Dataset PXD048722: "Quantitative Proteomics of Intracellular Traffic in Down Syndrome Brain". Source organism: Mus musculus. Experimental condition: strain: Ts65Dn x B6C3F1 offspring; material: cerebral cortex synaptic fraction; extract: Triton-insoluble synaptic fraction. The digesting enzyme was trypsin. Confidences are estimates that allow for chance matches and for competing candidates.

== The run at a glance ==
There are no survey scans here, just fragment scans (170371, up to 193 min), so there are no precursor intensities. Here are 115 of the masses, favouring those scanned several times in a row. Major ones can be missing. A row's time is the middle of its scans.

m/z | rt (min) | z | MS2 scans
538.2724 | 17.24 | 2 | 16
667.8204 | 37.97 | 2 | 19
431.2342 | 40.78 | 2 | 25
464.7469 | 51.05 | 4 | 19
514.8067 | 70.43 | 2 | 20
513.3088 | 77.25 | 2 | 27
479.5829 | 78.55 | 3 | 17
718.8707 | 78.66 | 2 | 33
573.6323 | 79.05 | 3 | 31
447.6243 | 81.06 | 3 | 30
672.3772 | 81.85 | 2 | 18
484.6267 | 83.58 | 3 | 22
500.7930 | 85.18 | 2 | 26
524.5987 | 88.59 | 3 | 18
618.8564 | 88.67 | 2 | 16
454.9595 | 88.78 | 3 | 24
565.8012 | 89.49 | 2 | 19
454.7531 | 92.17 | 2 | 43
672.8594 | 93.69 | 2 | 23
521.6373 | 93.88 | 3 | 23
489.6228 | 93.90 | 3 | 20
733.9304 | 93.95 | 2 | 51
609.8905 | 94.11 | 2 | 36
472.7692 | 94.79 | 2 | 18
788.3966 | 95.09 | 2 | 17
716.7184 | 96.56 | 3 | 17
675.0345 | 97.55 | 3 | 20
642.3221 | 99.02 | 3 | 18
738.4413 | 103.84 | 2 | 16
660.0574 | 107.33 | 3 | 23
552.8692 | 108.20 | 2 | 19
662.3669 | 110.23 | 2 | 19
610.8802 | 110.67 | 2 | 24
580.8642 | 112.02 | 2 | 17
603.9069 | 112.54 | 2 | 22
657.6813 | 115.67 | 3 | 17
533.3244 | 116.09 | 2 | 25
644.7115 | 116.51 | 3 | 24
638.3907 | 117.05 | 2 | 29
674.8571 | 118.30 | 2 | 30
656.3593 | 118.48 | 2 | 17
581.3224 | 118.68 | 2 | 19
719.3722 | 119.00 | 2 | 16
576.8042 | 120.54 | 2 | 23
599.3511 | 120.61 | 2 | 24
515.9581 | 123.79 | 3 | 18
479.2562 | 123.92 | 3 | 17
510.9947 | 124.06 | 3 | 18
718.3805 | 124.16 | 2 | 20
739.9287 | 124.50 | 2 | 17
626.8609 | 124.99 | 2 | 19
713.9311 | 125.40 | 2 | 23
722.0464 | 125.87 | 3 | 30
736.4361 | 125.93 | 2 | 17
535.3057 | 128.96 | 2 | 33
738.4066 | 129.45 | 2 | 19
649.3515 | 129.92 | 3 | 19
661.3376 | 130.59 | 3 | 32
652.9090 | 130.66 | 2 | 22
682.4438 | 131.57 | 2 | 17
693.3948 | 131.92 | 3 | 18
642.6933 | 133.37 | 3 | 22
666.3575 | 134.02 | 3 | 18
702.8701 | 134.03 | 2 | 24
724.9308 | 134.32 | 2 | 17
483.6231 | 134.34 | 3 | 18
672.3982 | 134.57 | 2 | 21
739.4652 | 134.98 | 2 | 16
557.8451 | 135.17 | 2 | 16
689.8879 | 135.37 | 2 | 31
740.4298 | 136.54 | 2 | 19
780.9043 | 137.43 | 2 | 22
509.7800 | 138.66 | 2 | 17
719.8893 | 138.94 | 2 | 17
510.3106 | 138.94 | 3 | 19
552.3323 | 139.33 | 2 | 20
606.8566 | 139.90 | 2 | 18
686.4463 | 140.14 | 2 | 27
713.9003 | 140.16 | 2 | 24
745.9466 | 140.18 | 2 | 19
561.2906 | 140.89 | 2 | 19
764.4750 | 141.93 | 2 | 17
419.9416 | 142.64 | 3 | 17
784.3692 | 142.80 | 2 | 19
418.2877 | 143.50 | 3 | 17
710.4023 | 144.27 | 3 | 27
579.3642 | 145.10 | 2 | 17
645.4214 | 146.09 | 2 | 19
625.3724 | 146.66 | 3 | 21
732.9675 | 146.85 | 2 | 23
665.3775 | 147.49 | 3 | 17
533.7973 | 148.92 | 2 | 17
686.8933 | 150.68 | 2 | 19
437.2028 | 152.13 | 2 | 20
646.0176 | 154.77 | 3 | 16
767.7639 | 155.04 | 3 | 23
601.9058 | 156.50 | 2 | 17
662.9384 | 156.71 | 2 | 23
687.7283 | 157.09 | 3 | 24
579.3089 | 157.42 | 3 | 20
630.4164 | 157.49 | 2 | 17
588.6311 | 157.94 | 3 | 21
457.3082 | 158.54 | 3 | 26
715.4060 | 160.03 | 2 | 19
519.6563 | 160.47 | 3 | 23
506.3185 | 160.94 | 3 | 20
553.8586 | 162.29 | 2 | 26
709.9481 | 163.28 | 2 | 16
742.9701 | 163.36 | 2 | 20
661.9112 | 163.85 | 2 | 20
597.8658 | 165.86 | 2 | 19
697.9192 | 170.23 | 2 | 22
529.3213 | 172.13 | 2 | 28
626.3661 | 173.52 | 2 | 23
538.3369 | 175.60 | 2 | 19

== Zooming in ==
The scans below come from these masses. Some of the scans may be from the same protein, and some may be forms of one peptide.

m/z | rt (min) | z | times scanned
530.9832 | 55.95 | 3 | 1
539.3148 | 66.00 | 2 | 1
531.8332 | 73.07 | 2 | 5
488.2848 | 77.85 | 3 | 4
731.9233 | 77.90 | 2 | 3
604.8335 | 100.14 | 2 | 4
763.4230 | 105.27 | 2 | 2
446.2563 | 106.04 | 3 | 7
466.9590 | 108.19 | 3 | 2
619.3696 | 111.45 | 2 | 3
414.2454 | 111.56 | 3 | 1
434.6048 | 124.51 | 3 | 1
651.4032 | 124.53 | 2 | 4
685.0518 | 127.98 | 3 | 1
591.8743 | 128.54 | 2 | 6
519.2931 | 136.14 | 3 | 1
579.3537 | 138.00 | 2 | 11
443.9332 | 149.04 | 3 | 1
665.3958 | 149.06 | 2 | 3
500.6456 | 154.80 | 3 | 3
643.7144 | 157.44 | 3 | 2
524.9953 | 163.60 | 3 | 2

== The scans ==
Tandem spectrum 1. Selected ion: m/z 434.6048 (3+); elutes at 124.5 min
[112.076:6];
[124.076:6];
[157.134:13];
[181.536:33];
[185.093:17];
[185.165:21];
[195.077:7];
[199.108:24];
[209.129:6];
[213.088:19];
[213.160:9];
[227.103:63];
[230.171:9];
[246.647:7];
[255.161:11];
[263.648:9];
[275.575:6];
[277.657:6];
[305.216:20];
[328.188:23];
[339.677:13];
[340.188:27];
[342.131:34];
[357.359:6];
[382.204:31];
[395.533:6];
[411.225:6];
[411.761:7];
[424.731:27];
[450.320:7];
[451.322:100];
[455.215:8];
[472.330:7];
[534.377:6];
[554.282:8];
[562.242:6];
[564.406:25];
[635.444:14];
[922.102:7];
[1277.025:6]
Proposed sequence: IVDPEIALK[+304.2071] [0.99]
Peak labels: y1 (451.322), y2 (564.406), y3 (635.444), b2 (213.160), b3 (328.188), b5 (554.282), a2 (185.165), internal-PEI (340.188), internal-DPE (342.131), internal-PEIA (411.225), internal-DPEI (455.215), intact tag (305.216)

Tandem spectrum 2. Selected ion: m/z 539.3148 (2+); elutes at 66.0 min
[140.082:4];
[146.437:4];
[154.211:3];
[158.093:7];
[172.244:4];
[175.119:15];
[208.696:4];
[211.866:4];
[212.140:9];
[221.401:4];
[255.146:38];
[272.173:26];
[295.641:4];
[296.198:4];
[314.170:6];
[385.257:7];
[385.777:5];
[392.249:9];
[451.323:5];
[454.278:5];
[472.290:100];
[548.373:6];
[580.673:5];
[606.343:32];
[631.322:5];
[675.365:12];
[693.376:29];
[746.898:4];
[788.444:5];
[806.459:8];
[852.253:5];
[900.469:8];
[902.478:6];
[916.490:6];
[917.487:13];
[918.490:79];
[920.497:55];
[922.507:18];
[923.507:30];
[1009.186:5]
Proposed sequence: [+304.2071]-SVDSLPR [0.99]
Peak labels: y1 (175.119), y2 (272.173), y3 (385.257), y4 (472.290), b1 (392.249), b3 (606.343), b4 (693.376), b5 (806.459), y1-17 (158.093), y2-17 (255.146), y4-18 (454.278), b4-18 (675.365), b5-18 (788.444)

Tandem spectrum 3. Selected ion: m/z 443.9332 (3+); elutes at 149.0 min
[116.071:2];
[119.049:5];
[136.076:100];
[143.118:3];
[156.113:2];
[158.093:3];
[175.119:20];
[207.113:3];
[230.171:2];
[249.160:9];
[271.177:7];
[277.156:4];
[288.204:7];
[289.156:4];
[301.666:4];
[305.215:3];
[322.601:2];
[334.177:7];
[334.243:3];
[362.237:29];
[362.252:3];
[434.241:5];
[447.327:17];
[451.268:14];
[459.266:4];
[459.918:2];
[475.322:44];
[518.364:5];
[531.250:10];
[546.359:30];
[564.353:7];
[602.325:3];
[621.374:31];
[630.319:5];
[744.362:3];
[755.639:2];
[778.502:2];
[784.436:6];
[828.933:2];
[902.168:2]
Proposed sequence: [+304.2071]-GLAYGLYLR [0.99]
Peak labels: y1 (175.119), y2 (288.204), y3 (451.268), y4 (564.353), y5 (621.374), y6 (784.436), b1 (362.237), b2 (475.322), b3 (546.359), y1-17 (158.093), y2-17 (271.177), y3-17 (434.241), a1 (334.243), a2 (447.327), a3 (518.364), internal-LY-28 (249.160), internal-LY (277.156), internal-YGL (334.177), imm. Y (136.076), intact tag (305.215)

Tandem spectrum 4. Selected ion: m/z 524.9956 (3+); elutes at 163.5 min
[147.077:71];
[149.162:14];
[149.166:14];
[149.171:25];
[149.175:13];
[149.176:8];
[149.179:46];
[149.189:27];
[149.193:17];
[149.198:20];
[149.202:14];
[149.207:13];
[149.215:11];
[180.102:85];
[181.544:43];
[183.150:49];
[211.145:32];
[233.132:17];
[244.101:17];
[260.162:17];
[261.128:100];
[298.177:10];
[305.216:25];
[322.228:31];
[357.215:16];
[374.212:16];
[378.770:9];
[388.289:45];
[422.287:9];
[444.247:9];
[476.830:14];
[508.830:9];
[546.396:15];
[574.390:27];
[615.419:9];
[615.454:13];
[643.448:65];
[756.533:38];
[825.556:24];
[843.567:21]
Proposed sequence: IM[+15.9949]IPLK[+304.2071]ISPLQ [0.99]
Peak labels: y1 (147.077), y2 (260.162), y3 (357.215), y4 (444.247), b2 (261.128), b3 (374.212), b6^2+ (508.830), a2 (233.132), internal-ISP (298.177), internal-PLK[+304.2071] (643.448), internal-IPLK[+304.2071] (756.533), internal-PLK[+304.2071]IS (843.567), intact tag (305.216)

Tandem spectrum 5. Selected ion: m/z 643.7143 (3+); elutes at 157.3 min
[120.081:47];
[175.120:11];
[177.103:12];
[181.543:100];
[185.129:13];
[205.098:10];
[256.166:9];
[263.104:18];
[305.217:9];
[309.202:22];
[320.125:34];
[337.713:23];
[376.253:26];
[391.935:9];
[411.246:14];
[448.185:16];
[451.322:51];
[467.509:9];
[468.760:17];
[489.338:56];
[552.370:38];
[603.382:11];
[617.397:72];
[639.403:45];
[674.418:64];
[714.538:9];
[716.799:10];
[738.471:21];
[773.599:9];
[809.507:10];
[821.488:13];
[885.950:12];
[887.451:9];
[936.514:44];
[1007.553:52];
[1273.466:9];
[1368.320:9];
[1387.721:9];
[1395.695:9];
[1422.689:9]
Proposed sequence: [+304.2071]-AIQGFDALAVSTK[+304.2071] [0.99]
Peak labels: y1 (451.322), y2 (552.370), y3 (639.403), y4 (738.471), y5 (809.507), b1 (376.253), b2 (489.338), b3 (617.397), b4 (674.418), b5 (821.488), b6 (936.514), b7 (1007.553), internal-GF-28 (177.103), internal-AL (185.129), internal-GF (205.098), internal-ALA (256.166), internal-FD (263.104), internal-GFD (320.125), internal-QGFD (448.185), imm. F (120.081), intact tag (305.217)

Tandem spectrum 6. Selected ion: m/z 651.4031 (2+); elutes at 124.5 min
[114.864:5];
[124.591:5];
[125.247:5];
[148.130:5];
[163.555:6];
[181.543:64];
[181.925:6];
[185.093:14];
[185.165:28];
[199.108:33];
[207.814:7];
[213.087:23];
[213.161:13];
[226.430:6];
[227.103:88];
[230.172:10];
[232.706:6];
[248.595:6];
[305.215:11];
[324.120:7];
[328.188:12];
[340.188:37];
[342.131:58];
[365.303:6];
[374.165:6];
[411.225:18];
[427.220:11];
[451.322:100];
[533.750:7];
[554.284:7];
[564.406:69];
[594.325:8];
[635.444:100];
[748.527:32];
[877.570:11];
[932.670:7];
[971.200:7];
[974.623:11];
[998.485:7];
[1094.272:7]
Same neutral mass as scan 1, in a different charge state and at about the same time. The peaks in common include that scan's b2, b3, b5, y1, y2 and y3.
Proposed sequence: IVDPEIALK[+304.2071] [0.99]
Peak labels: y1 (451.322), y2 (564.406), y3 (635.444), y4 (748.527), y5 (877.570), y6 (974.623), b2 (213.161), b3 (328.188), b5 (554.284), a2 (185.165), internal-DP-28 (185.093), internal-PE-28 (199.108), internal-DP (213.087), internal-PE (227.103), internal-DPE-18 (324.120), internal-PEI (340.188), internal-DPE (342.131), internal-PEIA (411.225), intact tag (305.215)

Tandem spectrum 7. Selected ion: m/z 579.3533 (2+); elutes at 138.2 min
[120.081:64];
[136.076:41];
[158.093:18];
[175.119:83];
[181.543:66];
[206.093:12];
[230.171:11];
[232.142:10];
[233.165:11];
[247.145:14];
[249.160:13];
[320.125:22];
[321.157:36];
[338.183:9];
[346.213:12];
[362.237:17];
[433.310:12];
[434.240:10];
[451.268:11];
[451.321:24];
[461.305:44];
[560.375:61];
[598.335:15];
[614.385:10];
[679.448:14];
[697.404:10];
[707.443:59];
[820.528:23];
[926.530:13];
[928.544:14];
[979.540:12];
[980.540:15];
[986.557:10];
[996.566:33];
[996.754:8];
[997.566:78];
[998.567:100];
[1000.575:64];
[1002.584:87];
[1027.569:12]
Proposed sequence: [+304.2071]-GVVFLYR [0.99]
Peak labels: y1 (175.119), y2 (338.183), y3 (451.268), y4 (598.335), y5 (697.404), b1 (362.237), b2 (461.305), b3 (560.375), b4 (707.443), b5 (820.528), y1-17 (158.093), y2-17 (321.157), y3-17 (434.240), a2 (433.310), a4 (679.448), internal-VF (247.145), internal-VVF (346.213), imm. F (120.081), imm. Y (136.076)

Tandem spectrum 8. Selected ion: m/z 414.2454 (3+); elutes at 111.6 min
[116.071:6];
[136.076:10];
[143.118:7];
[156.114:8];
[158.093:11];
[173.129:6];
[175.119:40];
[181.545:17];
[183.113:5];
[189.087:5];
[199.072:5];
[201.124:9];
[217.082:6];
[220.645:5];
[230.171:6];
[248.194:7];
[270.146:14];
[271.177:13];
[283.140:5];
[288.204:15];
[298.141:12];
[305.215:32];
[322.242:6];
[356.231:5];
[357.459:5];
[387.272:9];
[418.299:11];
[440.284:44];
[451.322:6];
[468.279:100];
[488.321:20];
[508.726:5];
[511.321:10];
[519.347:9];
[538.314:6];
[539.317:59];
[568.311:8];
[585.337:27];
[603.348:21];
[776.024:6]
Proposed sequence: [+304.2071]-YAVDTVLR [0.99]
Peak labels: y1 (175.119), y2 (288.204), y3 (387.272), y4 (488.321), y5 (603.348), b1 (468.279), b2 (539.317), y1-17 (158.093), y2-17 (271.177), y5-18 (585.337), a1 (440.284), a2 (511.321), internal-TV-28 (173.129), internal-TV-18 (183.113), internal-DT-28 (189.087), internal-DT-18 (199.072), internal-TV (201.124), internal-DT (217.082), imm. Y (136.076), intact tag (305.215)

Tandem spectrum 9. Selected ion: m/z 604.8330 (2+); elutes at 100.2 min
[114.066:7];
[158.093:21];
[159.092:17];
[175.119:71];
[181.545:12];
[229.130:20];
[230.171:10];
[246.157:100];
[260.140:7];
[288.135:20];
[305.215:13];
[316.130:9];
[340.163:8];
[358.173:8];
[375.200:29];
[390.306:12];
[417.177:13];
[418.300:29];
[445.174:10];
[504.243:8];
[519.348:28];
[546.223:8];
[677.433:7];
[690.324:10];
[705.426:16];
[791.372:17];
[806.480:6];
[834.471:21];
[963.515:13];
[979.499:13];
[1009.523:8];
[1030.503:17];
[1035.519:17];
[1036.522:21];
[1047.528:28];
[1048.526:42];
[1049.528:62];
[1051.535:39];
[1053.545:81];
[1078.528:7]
Proposed sequence: [+304.2071]-LTWEEAR [0.99]
Peak labels: y1 (175.119), y2 (246.157), y3 (375.200), y4 (504.243), y5 (690.324), y6 (791.372), b1 (418.300), b2 (519.348), b3 (705.426), b4 (834.471), b5 (963.515), y1-17 (158.093), y2-17 (229.130), y3-17 (358.173), a1 (390.306), a3 (677.433), a4 (806.480), internal-TW-28 (260.140), internal-TW (288.135), internal-WE (316.130), internal-TWE (417.177), internal-WEE (445.174), internal-TWEE (546.223), imm. W (159.092), intact tag (305.215)

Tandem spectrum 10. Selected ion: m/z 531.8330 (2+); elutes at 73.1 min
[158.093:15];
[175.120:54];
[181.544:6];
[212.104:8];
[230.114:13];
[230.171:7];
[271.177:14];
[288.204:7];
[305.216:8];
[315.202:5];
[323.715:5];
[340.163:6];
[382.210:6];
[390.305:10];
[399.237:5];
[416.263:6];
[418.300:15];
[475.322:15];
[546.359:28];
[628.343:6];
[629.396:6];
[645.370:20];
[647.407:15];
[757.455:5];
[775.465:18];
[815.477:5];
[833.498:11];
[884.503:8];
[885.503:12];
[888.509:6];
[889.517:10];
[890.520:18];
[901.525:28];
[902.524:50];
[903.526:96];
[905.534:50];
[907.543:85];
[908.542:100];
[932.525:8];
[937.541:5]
Proposed sequence: [+304.2071]-IGATQLR [0.99]
Peak labels: y1 (175.120), y2 (288.204), y3 (416.263), y6 (645.370), b1 (418.300), b2 (475.322), b3 (546.359), b4 (647.407), b5 (775.465), y1-17 (158.093), y2-17 (271.177), y3-17 (399.237), y6-17 (628.343), b4-18 (629.396), b5-18 (757.455), a1 (390.305), internal-GAT-18 (212.104), internal-GAT (230.114), intact tag (305.216)

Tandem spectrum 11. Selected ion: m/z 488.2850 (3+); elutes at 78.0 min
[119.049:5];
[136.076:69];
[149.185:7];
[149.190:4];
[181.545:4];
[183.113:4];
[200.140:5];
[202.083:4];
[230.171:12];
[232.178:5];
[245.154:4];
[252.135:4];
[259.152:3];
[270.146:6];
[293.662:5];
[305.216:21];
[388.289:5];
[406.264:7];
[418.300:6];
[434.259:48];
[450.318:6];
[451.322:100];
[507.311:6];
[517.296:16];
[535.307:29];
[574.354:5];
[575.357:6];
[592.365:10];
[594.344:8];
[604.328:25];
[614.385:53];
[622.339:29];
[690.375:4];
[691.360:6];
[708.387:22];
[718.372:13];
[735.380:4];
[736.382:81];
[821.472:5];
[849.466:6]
Proposed sequence: [+304.2071]-ETSNLYK[+304.2071] [0.99]
Peak labels: y1 (451.322), y2 (614.385), b1 (434.259), b2 (535.307), b3 (622.339), b4 (736.382), b5 (849.466), b2-18 (517.296), b3-18 (604.328), b4-18 (718.372), a1 (406.264), a2 (507.311), a3 (594.344), a4 (708.387), a5 (821.472), internal-SN (202.083), imm. Y (136.076), intact tag (305.216)

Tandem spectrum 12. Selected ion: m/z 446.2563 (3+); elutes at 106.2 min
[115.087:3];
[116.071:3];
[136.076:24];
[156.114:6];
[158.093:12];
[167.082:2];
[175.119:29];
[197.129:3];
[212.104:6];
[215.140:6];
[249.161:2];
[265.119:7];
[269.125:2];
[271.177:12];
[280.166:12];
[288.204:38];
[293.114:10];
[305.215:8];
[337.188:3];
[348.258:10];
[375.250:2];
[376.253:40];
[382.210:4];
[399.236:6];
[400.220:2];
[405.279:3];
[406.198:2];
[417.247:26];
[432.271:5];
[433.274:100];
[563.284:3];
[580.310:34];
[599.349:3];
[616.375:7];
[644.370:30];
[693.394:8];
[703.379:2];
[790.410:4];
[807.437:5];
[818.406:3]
Proposed sequence: [+304.2071]-AGPNIYELR [0.99]
Peak labels: y1 (175.119), y2 (288.204), y3 (417.247), y4 (580.310), y5 (693.394), y6 (807.437), b1 (376.253), b2 (433.274), b4 (644.370), y1-17 (158.093), y2-17 (271.177), y3-18 (399.236), y3-17 (400.220), y4-17 (563.284), y6-17 (790.410), a1 (348.258), a2 (405.279), a4 (616.375), internal-PN (212.104), internal-YE-28 (265.119), internal-GPN (269.125), internal-YE (293.114), internal-GPNI (382.210), internal-IYE (406.198), imm. Y (136.076), intact tag (305.215)

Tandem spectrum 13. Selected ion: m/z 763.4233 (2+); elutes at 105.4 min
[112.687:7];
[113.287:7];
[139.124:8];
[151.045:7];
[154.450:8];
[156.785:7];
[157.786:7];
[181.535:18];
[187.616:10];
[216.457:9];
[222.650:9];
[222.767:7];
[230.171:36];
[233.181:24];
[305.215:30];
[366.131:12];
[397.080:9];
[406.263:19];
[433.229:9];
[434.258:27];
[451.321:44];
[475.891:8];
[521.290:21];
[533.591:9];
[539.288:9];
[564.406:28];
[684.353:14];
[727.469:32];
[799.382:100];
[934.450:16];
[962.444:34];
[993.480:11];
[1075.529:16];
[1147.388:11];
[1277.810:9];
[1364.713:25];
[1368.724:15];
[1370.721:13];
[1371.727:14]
Proposed sequence: [+304.2071]-ESYDYLK[+304.2071] [0.99]
Peak labels: y1 (451.321), y2 (564.406), y3 (727.469), b1 (434.258), b2 (521.290), b3 (684.353), b4 (799.382), b5 (962.444), b6 (1075.529), a1 (406.263), a5 (934.450), internal-SYD (366.131), intact tag (305.215)

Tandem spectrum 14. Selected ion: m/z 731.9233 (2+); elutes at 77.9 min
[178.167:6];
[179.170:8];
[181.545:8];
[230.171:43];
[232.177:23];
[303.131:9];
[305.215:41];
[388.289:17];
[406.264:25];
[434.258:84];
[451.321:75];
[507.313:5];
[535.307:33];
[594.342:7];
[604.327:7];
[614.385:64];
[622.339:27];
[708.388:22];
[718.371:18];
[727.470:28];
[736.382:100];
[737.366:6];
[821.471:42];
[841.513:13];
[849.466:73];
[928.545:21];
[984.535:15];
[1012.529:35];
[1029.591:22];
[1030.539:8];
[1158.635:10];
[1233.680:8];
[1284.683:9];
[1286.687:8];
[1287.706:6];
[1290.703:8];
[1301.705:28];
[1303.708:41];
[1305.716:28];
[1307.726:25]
Same neutral mass as scan 11, at another charge and at about the same time. Shared peaks include scan 11's b1, b2, b3, b4, b5, y1 and y2.
Proposed sequence: [+304.2071]-ETSNLYK[+304.2071] [0.99]
Peak labels: y1 (451.321), y2 (614.385), y3 (727.470), y4 (841.513), y5 (928.545), y6 (1029.591), b1 (434.258), b2 (535.307), b3 (622.339), b4 (736.382), b5 (849.466), b6 (1012.529), b3-18 (604.327), b4-18 (718.371), a1 (406.264), a2 (507.313), a3 (594.342), a4 (708.388), a5 (821.471), a6 (984.535), internal-TSN (303.131), intact tag (305.215)

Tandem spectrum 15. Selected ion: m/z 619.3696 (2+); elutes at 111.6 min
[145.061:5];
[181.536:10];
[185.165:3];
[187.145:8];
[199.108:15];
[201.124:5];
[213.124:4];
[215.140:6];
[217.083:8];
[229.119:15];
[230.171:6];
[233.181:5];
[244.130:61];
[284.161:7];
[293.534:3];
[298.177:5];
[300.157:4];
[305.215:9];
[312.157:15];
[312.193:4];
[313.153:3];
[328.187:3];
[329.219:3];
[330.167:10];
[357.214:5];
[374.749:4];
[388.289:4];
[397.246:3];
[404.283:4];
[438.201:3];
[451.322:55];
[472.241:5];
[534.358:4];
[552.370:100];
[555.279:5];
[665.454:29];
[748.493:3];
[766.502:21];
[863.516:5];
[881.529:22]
Proposed sequence: SGVLDTLTK[+304.2071] [0.99]
Peak labels: y1 (451.322), y2 (552.370), y3 (665.454), y4 (766.502), y5 (881.529), b2 (145.061), b3 (244.130), b4 (357.214), b5 (472.241), y2-18 (534.358), y4-18 (748.493), y4-18^2+ (374.749), y5-18 (863.516), b6-18 (555.279), a4 (329.219), internal-TL-28 (187.145), internal-LD-28 (201.124), internal-TL (215.140), internal-DT (217.083), internal-LD (229.119), internal-LDT-18 (312.157), internal-VLD (328.187), internal-LDT (330.167), intact tag (305.215)

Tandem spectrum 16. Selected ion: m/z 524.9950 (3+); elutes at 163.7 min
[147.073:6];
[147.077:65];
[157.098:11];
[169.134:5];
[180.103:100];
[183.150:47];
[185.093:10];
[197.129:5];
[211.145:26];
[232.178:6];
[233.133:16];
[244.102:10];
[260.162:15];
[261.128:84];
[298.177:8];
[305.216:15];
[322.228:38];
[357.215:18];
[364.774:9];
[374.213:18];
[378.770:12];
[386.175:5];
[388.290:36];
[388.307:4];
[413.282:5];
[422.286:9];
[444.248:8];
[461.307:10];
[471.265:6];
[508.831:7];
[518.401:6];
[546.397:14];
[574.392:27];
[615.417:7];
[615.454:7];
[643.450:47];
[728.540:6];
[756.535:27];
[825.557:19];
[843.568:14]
Same precursor as scan 4 and at about the same time. Recurring here: scan 4's b2, b3, b6^2+, y1, y2, y3 and y4.
Proposed sequence: IM[+15.9949]IPLK[+304.2071]ISPLQ [0.99]
Peak labels: y1 (147.077), y2 (260.162), y3 (357.215), y4 (444.248), b2 (261.128), b3 (374.213), b4 (471.265), b6^2+ (508.831), b2-64 (197.129), a2 (233.133), internal-ISP (298.177), internal-PLK[+304.2071] (643.450), internal-IPLK[+304.2071] (756.535), internal-PLK[+304.2071]IS (843.568), intact tag (305.216)

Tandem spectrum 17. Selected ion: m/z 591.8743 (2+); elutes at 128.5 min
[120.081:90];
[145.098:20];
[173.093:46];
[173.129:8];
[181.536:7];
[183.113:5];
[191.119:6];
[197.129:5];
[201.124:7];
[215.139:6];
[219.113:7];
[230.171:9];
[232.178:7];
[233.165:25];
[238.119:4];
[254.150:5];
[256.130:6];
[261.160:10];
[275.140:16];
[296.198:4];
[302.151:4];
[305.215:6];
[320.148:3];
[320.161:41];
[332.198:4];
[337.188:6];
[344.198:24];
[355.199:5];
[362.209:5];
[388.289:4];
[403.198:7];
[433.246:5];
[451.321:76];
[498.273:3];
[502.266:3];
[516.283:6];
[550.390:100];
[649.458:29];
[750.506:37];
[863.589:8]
Proposed sequence: TAFLTVVK[+304.2071] [0.99]
Peak labels: y1 (451.321), y2 (550.390), y3 (649.458), y4 (750.506), y5 (863.589), b2 (173.093), b3 (320.161), b4 (433.246), b3-18 (302.151), b5-18 (516.283), a2 (145.098), internal-TV-28 (173.129), internal-TV-18 (183.113), internal-AF-28 (191.119), internal-LT-18 (197.129), internal-TV (201.124), internal-LT (215.139), internal-AF (219.113), internal-FL-28 (233.165), internal-FL (261.160), internal-AFL (332.198), internal-FLT-18 (344.198), internal-FLT (362.209), imm. F (120.081), intact tag (305.215)

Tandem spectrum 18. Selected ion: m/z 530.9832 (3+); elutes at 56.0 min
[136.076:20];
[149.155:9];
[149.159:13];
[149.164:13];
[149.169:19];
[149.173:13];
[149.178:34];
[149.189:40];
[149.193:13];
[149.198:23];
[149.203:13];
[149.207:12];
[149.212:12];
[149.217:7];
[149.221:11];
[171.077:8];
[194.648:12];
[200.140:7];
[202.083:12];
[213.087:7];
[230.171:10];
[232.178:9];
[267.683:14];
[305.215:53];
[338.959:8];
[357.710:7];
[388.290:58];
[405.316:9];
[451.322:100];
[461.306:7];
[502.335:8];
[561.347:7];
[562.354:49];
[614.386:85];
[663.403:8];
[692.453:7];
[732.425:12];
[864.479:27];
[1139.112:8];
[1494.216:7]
Compared with scan 11, this peptide measures about 128.09 Da heavier. Shared peaks include scan 11's y1 and y2. Shifted by that mass: that scan's b1 to 562.354 (b2 here), b2 to 663.403 (b3 here), b4 to 864.479 (b5 here).
Proposed sequence: K[+304.2071]ETSNLYK[+304.2071] [0.85]
Peak labels: y1 (451.322), y2 (614.386), b2 (562.354), b3 (663.403), b5 (864.479), b4-18 (732.425), a1 (405.316), imm. Y (136.076), intact tag (305.215)

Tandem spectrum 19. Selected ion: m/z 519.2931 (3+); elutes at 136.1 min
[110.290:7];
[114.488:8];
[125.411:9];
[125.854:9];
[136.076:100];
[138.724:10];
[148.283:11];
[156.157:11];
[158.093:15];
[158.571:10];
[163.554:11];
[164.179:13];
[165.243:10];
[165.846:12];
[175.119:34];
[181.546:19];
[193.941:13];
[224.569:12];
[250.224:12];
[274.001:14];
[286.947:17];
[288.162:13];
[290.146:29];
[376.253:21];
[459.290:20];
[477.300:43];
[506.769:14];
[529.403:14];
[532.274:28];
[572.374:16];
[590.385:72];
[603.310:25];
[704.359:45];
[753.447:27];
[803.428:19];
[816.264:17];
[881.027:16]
Proposed sequence: [+304.2071]-ATLYVTAIEDR [0.99]
Peak labels: y1 (175.119), y2 (290.146), y4 (532.274), y5 (603.310), y6 (704.359), y7 (803.428), b1 (376.253), b2 (477.300), b3 (590.385), b4 (753.447), y1-17 (158.093), b2-18 (459.290), b3-18 (572.374), imm. Y (136.076)

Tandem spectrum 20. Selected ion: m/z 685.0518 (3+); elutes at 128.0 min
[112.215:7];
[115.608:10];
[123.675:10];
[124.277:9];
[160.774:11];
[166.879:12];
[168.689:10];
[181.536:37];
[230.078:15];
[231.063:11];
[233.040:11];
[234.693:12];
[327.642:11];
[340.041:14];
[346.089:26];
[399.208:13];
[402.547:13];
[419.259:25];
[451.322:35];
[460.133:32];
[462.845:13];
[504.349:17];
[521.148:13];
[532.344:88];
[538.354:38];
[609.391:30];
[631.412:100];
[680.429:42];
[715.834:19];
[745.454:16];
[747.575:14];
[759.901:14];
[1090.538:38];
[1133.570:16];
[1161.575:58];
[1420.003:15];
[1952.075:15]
Proposed sequence: [+304.2071]-NLVNDDDAIVAASK[+304.2071] [0.99]
Peak labels: y1 (451.322), y2 (538.354), y3 (609.391), y4 (680.429), b1 (419.259), b2 (532.344), b3 (631.412), b4 (745.454), b7 (1090.538), b8 (1161.575), a2 (504.349), internal-ND (230.078), internal-DD (231.063), internal-DDD (346.089), internal-NDDD (460.133)

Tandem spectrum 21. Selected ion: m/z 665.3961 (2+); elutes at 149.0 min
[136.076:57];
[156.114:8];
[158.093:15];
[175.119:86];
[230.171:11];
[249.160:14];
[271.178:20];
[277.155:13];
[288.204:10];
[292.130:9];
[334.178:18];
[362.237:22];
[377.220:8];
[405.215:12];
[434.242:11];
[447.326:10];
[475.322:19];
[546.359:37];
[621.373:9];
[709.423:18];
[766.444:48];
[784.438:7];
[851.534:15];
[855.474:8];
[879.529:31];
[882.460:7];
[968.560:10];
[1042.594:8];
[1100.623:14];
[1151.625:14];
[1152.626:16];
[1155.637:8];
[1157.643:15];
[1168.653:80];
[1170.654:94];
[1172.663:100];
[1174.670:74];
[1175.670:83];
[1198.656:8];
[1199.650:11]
Same neutral mass as scan 3, at another charge and at about the same time. Shared peaks include scan 3's b1, b2, b3, y1, y2, y5 and y6.
Proposed sequence: [+304.2071]-GLAYGLYLR [0.99]
Peak labels: y1 (175.119), y2 (288.204), y5 (621.373), y6 (784.438), y7 (855.474), y8 (968.560), b1 (362.237), b2 (475.322), b3 (546.359), b4 (709.423), b5 (766.444), b6 (879.529), b7 (1042.594), y1-17 (158.093), y2-17 (271.178), y3-17 (434.242), a2 (447.326), a6 (851.534), internal-LY-28 (249.160), internal-LY (277.155), internal-AYG (292.130), internal-YGL (334.178), internal-LAYG (405.215), imm. Y (136.076)

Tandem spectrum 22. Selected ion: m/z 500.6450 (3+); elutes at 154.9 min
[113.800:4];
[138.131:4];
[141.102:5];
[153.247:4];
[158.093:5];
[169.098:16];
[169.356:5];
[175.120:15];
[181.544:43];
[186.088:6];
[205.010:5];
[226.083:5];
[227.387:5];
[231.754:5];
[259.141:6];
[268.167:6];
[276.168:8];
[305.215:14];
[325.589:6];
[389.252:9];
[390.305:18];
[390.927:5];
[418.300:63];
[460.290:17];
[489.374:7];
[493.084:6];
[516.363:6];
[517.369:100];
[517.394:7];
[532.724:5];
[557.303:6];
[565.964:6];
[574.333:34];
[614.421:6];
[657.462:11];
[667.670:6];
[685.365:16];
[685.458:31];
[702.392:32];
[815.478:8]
Proposed sequence: [+304.2071]-LVPALQNAITR [0.99]
Peak labels: y1 (175.120), y2 (276.168), y3 (389.252), y4 (460.290), y5 (574.333), y6 (702.392), y7 (815.478), b1 (418.300), b2 (517.369), b3 (614.421), b4 (685.458), y1-17 (158.093), y2-17 (259.141), y5-17 (557.303), y6-17 (685.365), a1 (390.305), a2 (489.374), a4 (657.462), internal-PA-28 (141.102), internal-PA (169.098), internal-NA (186.088), internal-VPA (268.167), intact tag (305.215)

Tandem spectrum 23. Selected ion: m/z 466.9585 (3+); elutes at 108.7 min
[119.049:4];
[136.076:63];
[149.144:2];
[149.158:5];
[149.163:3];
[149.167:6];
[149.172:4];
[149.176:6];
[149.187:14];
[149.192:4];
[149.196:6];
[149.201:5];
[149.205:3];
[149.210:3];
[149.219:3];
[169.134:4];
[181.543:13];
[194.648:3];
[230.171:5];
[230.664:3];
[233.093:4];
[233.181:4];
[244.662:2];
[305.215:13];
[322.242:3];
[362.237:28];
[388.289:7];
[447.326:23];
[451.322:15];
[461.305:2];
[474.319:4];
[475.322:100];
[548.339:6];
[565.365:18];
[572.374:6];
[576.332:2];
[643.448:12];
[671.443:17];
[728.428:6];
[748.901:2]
Proposed sequence: [+304.2071]-GLPVYNK[+304.2071] [0.99]
Peak labels: y1 (451.322), y2 (565.365), y3 (728.428), b1 (362.237), b2 (475.322), b3 (572.374), b4 (671.443), y2-17 (548.339), a2 (447.326), a4 (643.448), imm. Y (136.076), intact tag (305.215)

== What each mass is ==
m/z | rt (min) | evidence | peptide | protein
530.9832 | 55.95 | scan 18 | K[+304.2071]ETSNLYK[+304.2071] | Nipsnap1
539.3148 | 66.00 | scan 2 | [+304.2071]-SVDSLPR | Camsap2
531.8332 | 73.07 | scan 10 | [+304.2071]-IGATQLR | Bcan
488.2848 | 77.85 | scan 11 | [+304.2071]-ETSNLYK[+304.2071] | Nipsnap1
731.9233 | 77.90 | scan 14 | [+304.2071]-ETSNLYK[+304.2071] | Nipsnap1
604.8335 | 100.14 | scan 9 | [+304.2071]-LTWEEAR | Bcan
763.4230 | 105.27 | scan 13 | [+304.2071]-ESYDYLK[+304.2071] | Vps29
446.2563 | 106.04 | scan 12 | [+304.2071]-AGPNIYELR | Nipsnap1
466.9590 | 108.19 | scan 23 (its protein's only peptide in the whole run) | [+304.2071]-GLPVYNK[+304.2071] | Dda1 (rests on one peptide)
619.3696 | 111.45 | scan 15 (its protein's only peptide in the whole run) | SGVLDTLTK[+304.2071] | Mycbp (rests on one peptide)
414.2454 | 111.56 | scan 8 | [+304.2071]-YAVDTVLR | Bcan
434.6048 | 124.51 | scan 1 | IVDPEIALK[+304.2071] | Cstf2
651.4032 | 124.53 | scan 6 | IVDPEIALK[+304.2071] | Cstf2
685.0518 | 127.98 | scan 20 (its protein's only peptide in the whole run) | [+304.2071]-NLVNDDDAIVAASK[+304.2071] | Ube3a (rests on one peptide)
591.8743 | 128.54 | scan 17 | TAFLTVVK[+304.2071] | Camsap2
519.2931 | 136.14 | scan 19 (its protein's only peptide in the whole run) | [+304.2071]-ATLYVTAIEDR | Prmt1 (rests on one peptide)
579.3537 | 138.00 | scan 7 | [+304.2071]-GVVFLYR | Bcan
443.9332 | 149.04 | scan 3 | [+304.2071]-GLAYGLYLR | Pithd1
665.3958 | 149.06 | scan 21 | [+304.2071]-GLAYGLYLR | Pithd1
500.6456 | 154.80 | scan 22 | [+304.2071]-LVPALQNAITR | Aldh3b3 (or a close relative)
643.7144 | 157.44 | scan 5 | [+304.2071]-AIQGFDALAVSTK[+304.2071] | Mtus2
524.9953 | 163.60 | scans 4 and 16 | IM[+15.9949]IPLK[+304.2071]ISPLQ | Nipsnap1

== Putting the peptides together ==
- Scans 2 and 17: 2 peptides of Calmodulin-regulated spectrin-associated protein 2 (Camsap2, Q8C1B1). These scans cover residues 770-777 and 981-987 of its 1461 residues.
- Scans 4, 11, 12, 14, 16 and 18: 4 peptides of Protein NipSnap homolog 1 (Nipsnap1, O55125). These scans cover residues 66-73, 180-188 and 274-284 of its 284 residues.
- Scans 7, 8, 9 and 10: 4 peptides of Brevican core protein (Bcan, Q61361). These scans cover residues 39-45, 155-161, 267-273 and 810-817 of its 883 residues.